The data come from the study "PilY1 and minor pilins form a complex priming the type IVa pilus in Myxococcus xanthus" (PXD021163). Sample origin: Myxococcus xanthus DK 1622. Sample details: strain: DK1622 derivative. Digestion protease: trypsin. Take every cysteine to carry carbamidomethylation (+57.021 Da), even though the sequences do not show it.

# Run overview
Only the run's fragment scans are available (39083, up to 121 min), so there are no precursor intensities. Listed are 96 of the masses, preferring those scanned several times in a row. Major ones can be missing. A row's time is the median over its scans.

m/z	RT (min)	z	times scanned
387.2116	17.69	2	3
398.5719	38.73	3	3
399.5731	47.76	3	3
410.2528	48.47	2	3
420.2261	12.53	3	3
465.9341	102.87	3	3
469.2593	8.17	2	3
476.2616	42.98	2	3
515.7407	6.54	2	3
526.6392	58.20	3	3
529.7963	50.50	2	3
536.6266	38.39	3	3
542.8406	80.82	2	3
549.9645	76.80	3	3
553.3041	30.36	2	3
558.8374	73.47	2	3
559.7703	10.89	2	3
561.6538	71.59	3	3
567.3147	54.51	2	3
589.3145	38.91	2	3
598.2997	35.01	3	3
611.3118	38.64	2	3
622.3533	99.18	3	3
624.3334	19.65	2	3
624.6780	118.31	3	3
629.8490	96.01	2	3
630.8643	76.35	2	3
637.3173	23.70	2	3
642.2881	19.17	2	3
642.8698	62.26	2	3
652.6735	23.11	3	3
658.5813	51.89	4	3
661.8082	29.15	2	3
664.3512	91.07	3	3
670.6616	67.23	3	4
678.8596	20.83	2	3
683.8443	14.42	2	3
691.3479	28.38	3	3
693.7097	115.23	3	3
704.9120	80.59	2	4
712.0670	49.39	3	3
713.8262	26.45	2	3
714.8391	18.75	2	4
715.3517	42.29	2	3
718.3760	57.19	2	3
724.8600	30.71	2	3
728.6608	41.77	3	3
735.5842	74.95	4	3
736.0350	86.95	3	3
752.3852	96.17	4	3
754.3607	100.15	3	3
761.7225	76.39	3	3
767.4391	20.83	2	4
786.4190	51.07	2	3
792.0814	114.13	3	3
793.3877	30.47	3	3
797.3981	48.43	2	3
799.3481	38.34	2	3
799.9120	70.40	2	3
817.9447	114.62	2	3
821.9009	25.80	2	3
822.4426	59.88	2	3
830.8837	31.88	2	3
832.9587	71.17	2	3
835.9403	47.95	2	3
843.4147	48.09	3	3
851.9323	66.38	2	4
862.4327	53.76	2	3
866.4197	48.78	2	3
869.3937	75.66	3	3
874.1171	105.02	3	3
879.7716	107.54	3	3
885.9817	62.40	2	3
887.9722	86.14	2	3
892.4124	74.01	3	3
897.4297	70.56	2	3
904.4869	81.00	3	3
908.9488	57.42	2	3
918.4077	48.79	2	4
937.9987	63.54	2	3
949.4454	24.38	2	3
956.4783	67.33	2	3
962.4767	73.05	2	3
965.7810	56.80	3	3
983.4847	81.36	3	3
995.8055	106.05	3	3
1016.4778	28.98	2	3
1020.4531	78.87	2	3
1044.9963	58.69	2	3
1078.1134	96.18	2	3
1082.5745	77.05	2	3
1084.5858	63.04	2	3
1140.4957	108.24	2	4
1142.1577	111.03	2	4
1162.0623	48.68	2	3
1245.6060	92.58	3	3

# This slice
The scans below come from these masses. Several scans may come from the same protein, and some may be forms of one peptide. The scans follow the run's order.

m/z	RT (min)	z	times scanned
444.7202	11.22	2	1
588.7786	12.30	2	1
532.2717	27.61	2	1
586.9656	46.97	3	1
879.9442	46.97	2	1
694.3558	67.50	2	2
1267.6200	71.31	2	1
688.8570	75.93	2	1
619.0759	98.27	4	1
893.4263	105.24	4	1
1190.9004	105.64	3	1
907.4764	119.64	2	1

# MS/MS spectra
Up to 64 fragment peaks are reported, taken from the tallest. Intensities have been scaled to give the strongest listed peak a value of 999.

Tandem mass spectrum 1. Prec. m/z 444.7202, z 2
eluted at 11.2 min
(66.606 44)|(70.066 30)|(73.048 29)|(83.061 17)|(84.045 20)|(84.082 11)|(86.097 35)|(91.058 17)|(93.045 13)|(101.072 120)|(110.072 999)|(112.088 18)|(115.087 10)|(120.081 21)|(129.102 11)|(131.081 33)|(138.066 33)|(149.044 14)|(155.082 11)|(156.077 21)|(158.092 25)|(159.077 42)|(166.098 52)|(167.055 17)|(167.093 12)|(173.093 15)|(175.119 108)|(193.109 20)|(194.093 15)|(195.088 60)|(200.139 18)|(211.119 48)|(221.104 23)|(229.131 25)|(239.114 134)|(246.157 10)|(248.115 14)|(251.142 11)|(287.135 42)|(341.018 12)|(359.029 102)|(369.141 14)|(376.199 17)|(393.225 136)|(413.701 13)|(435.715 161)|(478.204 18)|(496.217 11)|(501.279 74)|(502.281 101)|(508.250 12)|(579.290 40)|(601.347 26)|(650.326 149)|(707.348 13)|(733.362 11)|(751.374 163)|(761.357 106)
Putative peptide: HTAADFAR
Chance of being right: 0.99
Could also be: none in contention
Source protein: Uncharacterized protein (MXAN_4289, Q1D4F9)
Peak labels: y1 = 175.12, y2 = 246.16, y3 = 393.23, y4 = 508.25, y5 = 579.29, y6 = 650.33, y7 = 751.37, b2 = 239.11, b5 = 496.22, y1-NH3 = 158.09, y2-NH3 = 229.13, y3-NH3 = 376.20, y7-H2O = 733.36, b2-H2O = 221.10, b5-H2O = 478.20, a2 = 211.12, p-H2O++ = 435.72, TA-H2O internal = 155.08, TA internal = 173.09, imm H = 110.07, imm R-NH3 = 112.09, imm F = 120.08

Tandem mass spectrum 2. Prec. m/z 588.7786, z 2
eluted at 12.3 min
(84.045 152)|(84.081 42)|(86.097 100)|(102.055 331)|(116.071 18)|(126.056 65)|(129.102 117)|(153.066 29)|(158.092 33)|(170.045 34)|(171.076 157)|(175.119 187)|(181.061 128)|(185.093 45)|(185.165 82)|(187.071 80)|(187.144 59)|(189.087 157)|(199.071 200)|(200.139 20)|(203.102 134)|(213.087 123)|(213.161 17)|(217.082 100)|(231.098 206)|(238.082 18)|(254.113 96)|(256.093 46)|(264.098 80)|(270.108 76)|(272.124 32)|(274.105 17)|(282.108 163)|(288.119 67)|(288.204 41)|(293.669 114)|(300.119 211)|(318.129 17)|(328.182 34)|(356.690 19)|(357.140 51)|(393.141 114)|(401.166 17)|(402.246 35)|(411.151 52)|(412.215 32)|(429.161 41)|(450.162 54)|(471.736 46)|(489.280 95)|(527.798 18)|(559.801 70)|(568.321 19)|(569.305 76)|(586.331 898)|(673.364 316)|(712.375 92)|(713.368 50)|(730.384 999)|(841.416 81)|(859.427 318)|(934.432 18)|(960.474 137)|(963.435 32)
Putative peptide: ESTEGSPSNLR
Chance of being right: 0.99
Could also be: none in contention
Source protein: Uncharacterized protein (MXAN_4289, Q1D4F9)
Peak labels: y1 = 175.12, y2 = 288.20, y3 = 402.25, y4 = 489.28, y5 = 586.33, y5++ = 293.67, y6 = 673.36, y7 = 730.38, y8 = 859.43, y9 = 960.47, b2 = 217.08, b3 = 318.13, y1-NH3 = 158.09, y5-H2O = 568.32, y5-NH3 = 569.31, y6-H2O++ = 328.18, y7-H2O = 712.38, y7-H2O++ = 356.69, y8-H2O = 841.42, y9-H2O++ = 471.74, b2-H2O = 199.07, b3-H2O = 300.12, b4-H2O = 429.16, a1 = 102.06, a2 = 189.09, SP internal = 185.09, EG internal = 187.07, TE-CO internal = 203.10, TE-H2O internal = 213.09, TE internal = 231.10, SPS-H2O internal = 254.11, EGS-H2O internal = 256.09, TEG-H2O internal = 270.11, SPS internal = 272.12, EGS internal = 274.11, TEG internal = 288.12, imm E-H2O = 84.05, imm L/I = 86.10

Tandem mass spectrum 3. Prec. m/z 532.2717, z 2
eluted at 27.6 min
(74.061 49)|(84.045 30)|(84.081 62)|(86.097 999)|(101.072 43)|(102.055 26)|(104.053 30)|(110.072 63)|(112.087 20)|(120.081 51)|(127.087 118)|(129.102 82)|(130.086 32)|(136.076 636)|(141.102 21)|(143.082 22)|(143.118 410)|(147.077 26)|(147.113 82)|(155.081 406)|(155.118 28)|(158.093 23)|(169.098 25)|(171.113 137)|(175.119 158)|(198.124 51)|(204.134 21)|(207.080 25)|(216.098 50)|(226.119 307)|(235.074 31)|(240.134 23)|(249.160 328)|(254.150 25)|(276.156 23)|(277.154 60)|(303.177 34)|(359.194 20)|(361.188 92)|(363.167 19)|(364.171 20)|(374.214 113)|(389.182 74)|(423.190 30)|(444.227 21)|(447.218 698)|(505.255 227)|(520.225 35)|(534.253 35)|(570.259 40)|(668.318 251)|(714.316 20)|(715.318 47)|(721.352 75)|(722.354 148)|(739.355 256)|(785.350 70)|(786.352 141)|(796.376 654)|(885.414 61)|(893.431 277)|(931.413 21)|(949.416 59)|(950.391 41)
Putative peptide: AVPGAYMAQR
Chance of being right: 0.99
Could also be: none in contention
Source protein: Uncharacterized protein (MXAN_4289, Q1D4F9)
Peak labels: y1 = 175.12, y2 = 303.18, y3 = 374.21, y4 = 505.26, y5 = 668.32, y6 = 739.36, y7 = 796.38, y8 = 893.43, y8++ = 447.22, b2 = 171.11, y1-NH3 = 158.09, a2 = 143.12, PG-CO internal = 127.09, PG internal = 155.08, PGA internal = 226.12, VPG internal = 254.15, PGAY internal = 389.18, PGAYM internal = 520.23, imm Q-NH3 = 84.05, imm Q = 101.07, imm M = 104.05, imm R-NH3 = 112.09, imm Y = 136.08
Apparently also in the isolation window: IYSQFM(ox)EK, charge 2, m/z 531.25; its peaks: y1 = 147.11, y2 = 276.16, b2 = 277.15, y3 = 423.19, y4 = 570.26, y6 = 785.35, b6 = 786.35

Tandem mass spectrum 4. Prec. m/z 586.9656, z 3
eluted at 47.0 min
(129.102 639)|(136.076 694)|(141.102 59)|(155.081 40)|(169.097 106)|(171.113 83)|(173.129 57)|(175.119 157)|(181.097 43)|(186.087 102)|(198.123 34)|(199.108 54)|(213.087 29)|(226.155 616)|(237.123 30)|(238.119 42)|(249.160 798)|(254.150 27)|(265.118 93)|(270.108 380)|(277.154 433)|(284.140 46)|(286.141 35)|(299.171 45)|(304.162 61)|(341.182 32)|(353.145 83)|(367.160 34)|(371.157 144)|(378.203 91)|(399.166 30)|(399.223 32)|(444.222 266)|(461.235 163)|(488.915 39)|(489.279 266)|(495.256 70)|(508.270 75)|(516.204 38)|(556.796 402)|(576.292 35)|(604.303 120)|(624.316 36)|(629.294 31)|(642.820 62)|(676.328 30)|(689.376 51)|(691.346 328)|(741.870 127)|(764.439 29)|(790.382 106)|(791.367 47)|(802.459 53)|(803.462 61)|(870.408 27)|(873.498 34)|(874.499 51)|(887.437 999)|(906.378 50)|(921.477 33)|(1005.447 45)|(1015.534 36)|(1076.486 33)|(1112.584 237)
Putative peptide: LYTPGDPKPWDSVQR
Chance of being right: 0.99
Could also be: none in contention
Source protein: Uncharacterized protein (MXAN_4289, Q1D4F9)
Peak labels: y1 = 175.12, y4 = 489.28, y5 = 604.30, y6 = 790.38, y7 = 887.44, y7++ = 444.22, y8 = 1015.53, y8++ = 508.27, y9 = 1112.58, y9++ = 556.80, y11++ = 642.82, y12++ = 691.35, y12+++ = 461.24, y13++ = 741.87, b2 = 277.15, b3 = 378.20, y7-NH3 = 870.41, b6-H2O = 629.29, a2 = 249.16, PG internal = 155.08, TP-CO internal = 171.11, TP-H2O internal = 181.10, TP internal = 199.11, DP internal = 213.09, PK internal = 226.16, YT-CO internal = 237.12, YT internal = 265.12, PGD internal = 270.11, PW internal = 284.14, DPK internal = 341.18, PGDP internal = 367.16, TPGD internal = 371.16, PWD internal = 399.17, PGDPK internal = 495.26, PKPWD internal = 624.32, imm Y = 136.08

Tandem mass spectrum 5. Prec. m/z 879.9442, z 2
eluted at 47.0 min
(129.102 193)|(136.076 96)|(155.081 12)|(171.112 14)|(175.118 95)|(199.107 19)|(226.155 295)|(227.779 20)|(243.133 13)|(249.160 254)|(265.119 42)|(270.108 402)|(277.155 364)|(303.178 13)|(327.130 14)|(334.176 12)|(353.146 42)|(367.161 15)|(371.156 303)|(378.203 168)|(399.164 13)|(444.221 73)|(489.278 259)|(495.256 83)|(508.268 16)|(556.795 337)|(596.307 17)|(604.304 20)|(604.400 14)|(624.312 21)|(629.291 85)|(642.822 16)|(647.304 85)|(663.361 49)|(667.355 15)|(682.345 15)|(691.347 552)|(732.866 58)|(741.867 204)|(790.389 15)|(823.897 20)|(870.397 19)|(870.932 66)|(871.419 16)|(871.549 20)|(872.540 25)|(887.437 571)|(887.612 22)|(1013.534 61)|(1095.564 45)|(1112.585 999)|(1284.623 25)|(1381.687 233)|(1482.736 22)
The same neutral mass as scan 4, in a different charge state and at about the same time. The peaks in common include scan 4's y7, y7++, y8++, y9, y9++, y11++, y12++ and y13++.
Putative peptide: LYTPGDPKPWDSVQR
Chance of being right: 0.99
Could also be: none in contention
Source protein: Uncharacterized protein (MXAN_4289, Q1D4F9)
Peak labels: y1 = 175.12, y2 = 303.18, y4 = 489.28, y5 = 604.30, y6 = 790.39, y7 = 887.44, y7++ = 444.22, y8++ = 508.27, y9 = 1112.59, y9++ = 556.80, y11 = 1284.62, y11++ = 642.82, y12 = 1381.69, y12++ = 691.35, y13 = 1482.74, y13++ = 741.87, b2 = 277.16, b3 = 378.20, b6 = 647.30, y9-NH3 = 1095.56, y12-H2O++ = 682.35, y13-H2O++ = 732.87, b6-H2O = 629.29, a2 = 249.16, p-H2O++ = 870.93, PG internal = 155.08, TP-CO internal = 171.11, TP internal = 199.11, PK internal = 226.16, YT internal = 265.12, PGD internal = 270.11, PGDP internal = 367.16, TPGD internal = 371.16, PWD internal = 399.16, PGDPK internal = 495.26, PKPWD internal = 624.31, imm Y = 136.08

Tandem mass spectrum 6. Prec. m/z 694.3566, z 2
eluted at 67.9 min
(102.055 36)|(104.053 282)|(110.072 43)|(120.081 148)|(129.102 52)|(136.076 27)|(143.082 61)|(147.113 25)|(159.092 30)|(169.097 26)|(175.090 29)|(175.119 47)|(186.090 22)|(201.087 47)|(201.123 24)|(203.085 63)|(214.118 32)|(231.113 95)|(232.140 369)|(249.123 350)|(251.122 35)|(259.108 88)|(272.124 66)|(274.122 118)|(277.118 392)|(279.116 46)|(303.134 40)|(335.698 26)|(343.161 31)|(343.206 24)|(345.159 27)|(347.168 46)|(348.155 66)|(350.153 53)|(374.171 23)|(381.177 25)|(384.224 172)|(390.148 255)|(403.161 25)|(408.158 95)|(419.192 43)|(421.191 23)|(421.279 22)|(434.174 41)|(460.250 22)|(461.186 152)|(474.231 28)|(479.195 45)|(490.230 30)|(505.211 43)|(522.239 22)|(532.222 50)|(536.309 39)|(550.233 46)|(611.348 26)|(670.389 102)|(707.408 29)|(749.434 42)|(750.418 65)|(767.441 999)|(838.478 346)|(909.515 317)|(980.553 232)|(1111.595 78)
Putative peptide: EFMAAAPPLIDGR
Chance of being right: 0.99
Could also be: none in contention
Source protein: Uncharacterized protein (MXAN_4289, Q1D4F9)
Peak labels: y1 = 175.12, y2 = 232.14, y3 = 347.17, y4 = 460.25, y6 = 670.39, y6++ = 335.70, y7 = 767.44, y7++ = 384.22, y8 = 838.48, y9 = 909.52, y10 = 980.55, y11 = 1111.60, b2 = 277.12, b3 = 408.16, b4 = 479.20, b5 = 550.23, y7-H2O = 749.43, y7-NH3 = 750.42, b2-H2O = 259.11, b3-H2O = 390.15, b4-H2O = 461.19, b5-H2O = 532.22, a1 = 102.06, a2 = 249.12, a5 = 522.24, AA internal = 143.08, AP internal = 169.10, MA-CO internal = 175.09, MA internal = 203.09, AAA internal = 214.12, FM-CO internal = 251.12, MAA internal = 274.12, FM internal = 279.12, MAAA internal = 345.16, FMA internal = 350.15, FMAA internal = 421.19, PPLI internal = 421.28, PPLID internal = 536.31, imm M = 104.05, imm F = 120.08

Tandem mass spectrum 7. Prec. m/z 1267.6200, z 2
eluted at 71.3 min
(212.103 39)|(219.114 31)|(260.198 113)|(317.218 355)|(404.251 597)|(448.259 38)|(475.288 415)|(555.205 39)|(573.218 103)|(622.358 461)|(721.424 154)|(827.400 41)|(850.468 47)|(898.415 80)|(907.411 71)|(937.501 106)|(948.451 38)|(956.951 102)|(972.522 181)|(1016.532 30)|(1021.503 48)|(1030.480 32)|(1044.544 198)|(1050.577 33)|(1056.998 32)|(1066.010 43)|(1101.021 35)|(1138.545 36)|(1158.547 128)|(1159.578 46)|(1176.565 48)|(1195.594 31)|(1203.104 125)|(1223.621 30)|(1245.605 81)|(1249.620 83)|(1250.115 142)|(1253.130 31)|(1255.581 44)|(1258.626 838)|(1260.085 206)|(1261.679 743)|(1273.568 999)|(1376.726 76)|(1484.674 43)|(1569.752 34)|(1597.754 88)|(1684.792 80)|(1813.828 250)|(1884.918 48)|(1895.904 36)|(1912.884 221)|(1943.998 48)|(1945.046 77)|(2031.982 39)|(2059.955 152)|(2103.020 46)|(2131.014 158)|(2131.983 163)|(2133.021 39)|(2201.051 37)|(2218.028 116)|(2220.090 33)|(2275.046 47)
Putative peptide: ESTEGSPSNLRDPNLSEVFASGIK
Chance of being right: 0.50
Could also be: ESTEGSPSNLRDPNLSEVFASGLK (confidence 0.50)
Source protein: Uncharacterized protein (MXAN_4289, Q1D4F9)
Peak labels, assuming the first: y2 = 260.20, y3 = 317.22, y4 = 404.25, y5 = 475.29, y6 = 622.36, y7 = 721.42, y8 = 850.47, y9 = 937.50, y10 = 1050.58, y12 = 1261.68, y13 = 1376.73, y18 = 1944.00, y18++ = 972.52, y20++ = 1044.54, y22++ = 1159.58, y23++ = 1203.10, b11 = 1158.55, b12 = 1273.57, b14 = 1484.67, b15 = 1597.75, b16 = 1684.79, b17 = 1813.83, b17++ = 907.41, b18 = 1912.88, b18++ = 956.95, b19 = 2059.96, b19++ = 1030.48, b20 = 2131.01, b20++ = 1066.01, b21 = 2218.03, b22 = 2275.05, b6-H2O = 573.22, b17-H2O++ = 898.42, b18-NH3++ = 948.45, b20-H2O++ = 1057.00, b21-NH3++ = 1101.02, a15 = 1569.75, p-H2O++ = 1258.63, PN internal = 212.10, FA internal = 219.11

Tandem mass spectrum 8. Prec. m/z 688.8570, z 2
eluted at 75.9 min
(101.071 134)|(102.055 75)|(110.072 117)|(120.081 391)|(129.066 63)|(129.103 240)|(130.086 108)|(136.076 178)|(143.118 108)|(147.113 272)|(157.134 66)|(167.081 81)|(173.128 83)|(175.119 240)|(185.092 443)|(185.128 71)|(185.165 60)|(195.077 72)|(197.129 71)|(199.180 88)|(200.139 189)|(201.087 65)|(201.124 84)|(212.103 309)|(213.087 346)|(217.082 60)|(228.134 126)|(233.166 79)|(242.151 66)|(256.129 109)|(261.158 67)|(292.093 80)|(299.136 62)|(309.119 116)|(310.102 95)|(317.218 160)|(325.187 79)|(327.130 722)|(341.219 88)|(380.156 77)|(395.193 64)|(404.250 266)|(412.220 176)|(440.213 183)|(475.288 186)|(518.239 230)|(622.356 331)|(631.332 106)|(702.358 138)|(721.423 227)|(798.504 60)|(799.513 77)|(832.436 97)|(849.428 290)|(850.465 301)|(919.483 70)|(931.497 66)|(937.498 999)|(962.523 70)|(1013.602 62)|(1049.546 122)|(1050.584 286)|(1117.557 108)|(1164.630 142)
Putative peptide: DPNLSEVFASGIK
Chance of being right: 0.50
Could also be: DPNLSEVFASGLK (confidence 0.50)
Source protein: Uncharacterized protein (MXAN_4289, Q1D4F9)
Peak labels, assuming the first: y1 = 147.11, y3 = 317.22, y4 = 404.25, y5 = 475.29, y6 = 622.36, y7 = 721.42, y8 = 850.47, y9 = 937.50, y10 = 1050.58, y11 = 1164.63, b2 = 213.09, b3 = 327.13, b4 = 440.21, y1-H2O = 129.10, y1-NH3 = 130.09, y9-H2O = 919.48, b2-H2O = 195.08, b3-H2O = 309.12, b3-NH3 = 310.10, a2 = 185.09, a3 = 299.14, a4 = 412.22, LS-CO internal = 173.13, NL-CO internal = 200.14, LS internal = 201.12, PN internal = 212.10, SE internal = 217.08, NL internal = 228.13, PNL internal = 325.19, imm E = 102.06, imm F = 120.08

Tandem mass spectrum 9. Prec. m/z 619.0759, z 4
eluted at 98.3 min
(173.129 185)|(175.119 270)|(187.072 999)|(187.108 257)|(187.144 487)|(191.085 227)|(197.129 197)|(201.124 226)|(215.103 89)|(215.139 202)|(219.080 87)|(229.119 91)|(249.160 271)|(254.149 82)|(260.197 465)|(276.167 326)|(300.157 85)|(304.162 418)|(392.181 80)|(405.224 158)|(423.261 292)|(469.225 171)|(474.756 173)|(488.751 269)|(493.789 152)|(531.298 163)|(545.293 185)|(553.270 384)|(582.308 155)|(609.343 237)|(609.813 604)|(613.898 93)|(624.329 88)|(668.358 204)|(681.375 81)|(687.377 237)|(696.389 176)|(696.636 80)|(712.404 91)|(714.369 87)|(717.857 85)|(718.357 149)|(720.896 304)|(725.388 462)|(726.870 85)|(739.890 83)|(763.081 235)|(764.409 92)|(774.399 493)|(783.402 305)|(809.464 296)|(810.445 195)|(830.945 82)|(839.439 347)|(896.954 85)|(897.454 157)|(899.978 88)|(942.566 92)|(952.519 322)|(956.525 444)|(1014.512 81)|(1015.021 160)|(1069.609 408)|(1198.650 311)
Putative peptide: DALDQGRPLTAHELFSLWYLK
Chance of being right: 0.99
Could also be: none in contention
Source protein: Uncharacterized protein (MXAN_4289, Q1D4F9)
Peak labels: y2 = 260.20, y3 = 423.26, y4 = 609.34, y6 = 809.46, y7 = 956.53, y8 = 1069.61, y9 = 1198.65, y10++ = 668.36, y18+++ = 725.39, y19+++ = 763.08, b2 = 187.07, b3 = 300.16, b9-H2O++ = 474.76

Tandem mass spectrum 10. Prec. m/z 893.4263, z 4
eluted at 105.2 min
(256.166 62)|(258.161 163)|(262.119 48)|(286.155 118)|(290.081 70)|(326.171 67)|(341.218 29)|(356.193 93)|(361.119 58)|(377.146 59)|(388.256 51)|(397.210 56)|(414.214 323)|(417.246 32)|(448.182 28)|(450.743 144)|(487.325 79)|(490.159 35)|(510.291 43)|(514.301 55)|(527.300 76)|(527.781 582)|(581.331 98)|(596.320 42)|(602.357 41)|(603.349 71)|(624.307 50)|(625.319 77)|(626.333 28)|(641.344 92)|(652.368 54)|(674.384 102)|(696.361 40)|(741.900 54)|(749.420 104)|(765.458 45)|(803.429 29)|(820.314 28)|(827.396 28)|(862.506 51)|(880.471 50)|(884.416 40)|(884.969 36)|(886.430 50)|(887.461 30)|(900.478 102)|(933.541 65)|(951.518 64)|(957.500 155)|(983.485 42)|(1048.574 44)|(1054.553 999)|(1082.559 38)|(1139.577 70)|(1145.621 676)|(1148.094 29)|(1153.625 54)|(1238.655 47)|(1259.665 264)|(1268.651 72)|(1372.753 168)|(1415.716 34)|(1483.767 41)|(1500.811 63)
Putative peptide: ALAPEVALDAMGVCEAEGDAANFDVPGPEASVLER
Chance of being right: 0.99
Could also be: none in contention
Source protein: Uncharacterized protein (MXAN_4289, Q1D4F9)
Peak labels: y3 = 417.25, y5 = 603.35, y6 = 674.38, y7 = 803.43, y8 = 900.48, y8++ = 450.74, y9 = 957.50, y10 = 1054.55, y10++ = 527.78, y11 = 1153.63, y12 = 1268.65, y13 = 1415.72, b3 = 256.17, b6 = 581.33, b7 = 652.37, b8 = 765.46, b9 = 880.47, b10 = 951.52, b11 = 1082.56, b12 = 1139.58, b13 = 1238.66, y2-H2O = 286.16, NF internal = 262.12, CE internal = 290.08, PEV internal = 326.17, CEA internal = 361.12, NFD internal = 377.15, APEV internal = 397.21, ANFD internal = 448.18, CEAE internal = 490.16, PEVAL internal = 510.29, PEVALD internal = 625.32
Apparently also in the isolation window: WVQLNPDAIFDVQIK, charge 2, m/z 893.48; its peaks: y3 = 388.26, b3 = 414.21, y4 = 487.33, b4 = 527.30, b5 = 641.34, y6 = 749.42, y7 = 862.51, y8 = 933.54, y9 = 1048.57, y10 = 1145.62, y11 = 1259.67, y12 = 1372.75, y13 = 1500.81

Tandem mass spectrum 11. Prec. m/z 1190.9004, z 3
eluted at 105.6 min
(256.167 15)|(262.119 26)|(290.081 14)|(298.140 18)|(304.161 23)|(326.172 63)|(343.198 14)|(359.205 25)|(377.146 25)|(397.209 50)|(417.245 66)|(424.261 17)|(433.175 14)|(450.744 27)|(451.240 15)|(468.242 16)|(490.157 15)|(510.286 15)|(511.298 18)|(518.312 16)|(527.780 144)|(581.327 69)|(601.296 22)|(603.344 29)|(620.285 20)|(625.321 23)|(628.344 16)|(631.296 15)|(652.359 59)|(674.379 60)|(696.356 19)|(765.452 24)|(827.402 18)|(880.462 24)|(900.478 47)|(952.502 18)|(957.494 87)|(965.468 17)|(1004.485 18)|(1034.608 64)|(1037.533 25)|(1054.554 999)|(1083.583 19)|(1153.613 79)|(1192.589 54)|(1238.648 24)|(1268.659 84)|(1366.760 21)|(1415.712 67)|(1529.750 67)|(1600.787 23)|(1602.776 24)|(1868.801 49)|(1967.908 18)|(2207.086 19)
Same neutral mass as scan 10, in a different charge state and at about the same time. The peaks in common include scan 10's y8, y8++, y9, y10, y10++, y11, y12 and y13.
Putative peptide: ALAPEVALDAMGVCEAEGDAANFDVPGPEASVLER
Chance of being right: 0.99
Could also be: none in contention
Source protein: Uncharacterized protein (MXAN_4289, Q1D4F9)
Peak labels: y2 = 304.16, y3 = 417.25, y5 = 603.34, y6 = 674.38, y8 = 900.48, y8++ = 450.74, y9 = 957.49, y10 = 1054.55, y10++ = 527.78, y11 = 1153.61, y12 = 1268.66, y13 = 1415.71, y14 = 1529.75, y15 = 1600.79, b3 = 256.17, b6 = 581.33, b7 = 652.36, b8 = 765.45, b9 = 880.46, b13 = 1238.65, y10-NH3 = 1037.53, y16-H2O++ = 827.40, NF internal = 262.12, CE internal = 290.08, APE internal = 298.14, PEV internal = 326.17, NFD internal = 377.15, APEV internal = 397.21, CEAE internal = 490.16, PEVALD internal = 625.32

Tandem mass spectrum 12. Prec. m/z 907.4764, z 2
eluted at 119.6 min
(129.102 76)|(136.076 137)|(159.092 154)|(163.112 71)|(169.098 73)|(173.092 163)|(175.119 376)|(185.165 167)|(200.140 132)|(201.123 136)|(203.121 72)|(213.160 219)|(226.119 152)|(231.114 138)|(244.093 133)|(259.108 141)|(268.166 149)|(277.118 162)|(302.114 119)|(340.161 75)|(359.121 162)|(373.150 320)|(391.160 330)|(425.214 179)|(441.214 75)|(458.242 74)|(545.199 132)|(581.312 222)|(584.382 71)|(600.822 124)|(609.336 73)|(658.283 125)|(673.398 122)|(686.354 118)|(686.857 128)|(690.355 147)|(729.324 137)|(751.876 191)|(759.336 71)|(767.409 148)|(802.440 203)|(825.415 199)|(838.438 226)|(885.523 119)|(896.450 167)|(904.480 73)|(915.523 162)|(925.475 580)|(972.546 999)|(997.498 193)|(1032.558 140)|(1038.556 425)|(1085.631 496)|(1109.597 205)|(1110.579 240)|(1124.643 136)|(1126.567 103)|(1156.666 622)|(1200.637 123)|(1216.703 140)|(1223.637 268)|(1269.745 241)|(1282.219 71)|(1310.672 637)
Putative peptide: DGADWLALGIEALAATAR
Chance of being right: 0.99
Could also be: none in contention
Source protein: Uncharacterized protein (MXAN_4289, Q1D4F9)
Peak labels: y1 = 175.12, y7 = 673.40, y8 = 802.44, y9 = 915.52, y10 = 972.55, y11 = 1085.63, y12 = 1156.67, y13 = 1269.75, b3 = 244.09, b4 = 359.12, b5 = 545.20, b6 = 658.28, b7 = 729.32, ADW internal = 373.15, imm W = 159.09

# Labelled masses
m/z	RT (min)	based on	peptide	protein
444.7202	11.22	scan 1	HTAADFAR	Uncharacterized protein (Q1D4F9)
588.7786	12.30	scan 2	ESTEGSPSNLR	Uncharacterized protein (Q1D4F9)
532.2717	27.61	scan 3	AVPGAYMAQR	Uncharacterized protein (Q1D4F9)
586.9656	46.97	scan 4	LYTPGDPKPWDSVQR	Uncharacterized protein (Q1D4F9)
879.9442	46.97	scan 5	LYTPGDPKPWDSVQR	Uncharacterized protein (Q1D4F9)
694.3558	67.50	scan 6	EFMAAAPPLIDGR	Uncharacterized protein (Q1D4F9)
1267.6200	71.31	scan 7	ESTEGSPSNLRDPNLSEVFASGIK (I or L uncertain)	Uncharacterized protein (Q1D4F9)
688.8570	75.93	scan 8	DPNLSEVFASGIK (I or L uncertain)	Uncharacterized protein (Q1D4F9)
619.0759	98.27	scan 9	DALDQGRPLTAHELFSLWYLK	Uncharacterized protein (Q1D4F9)
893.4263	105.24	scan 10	ALAPEVALDAMGVCEAEGDAANFDVPGPEASVLER	Uncharacterized protein (Q1D4F9)
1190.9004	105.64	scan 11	ALAPEVALDAMGVCEAEGDAANFDVPGPEASVLER	Uncharacterized protein (Q1D4F9)
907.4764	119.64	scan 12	DGADWLALGIEALAATAR	Uncharacterized protein (Q1D4F9)

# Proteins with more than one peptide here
- Scans 1, 2, 3, 4, 5, 6, 7, 8, 9, 10, 11 and 12: 10 peptides of Uncharacterized protein (MXAN_4289, Q1D4F9). These scans cover residues 116-128, 143-173, 290-304, 353-387, 396-403, 407-430 and 471-488 of its 496 residues.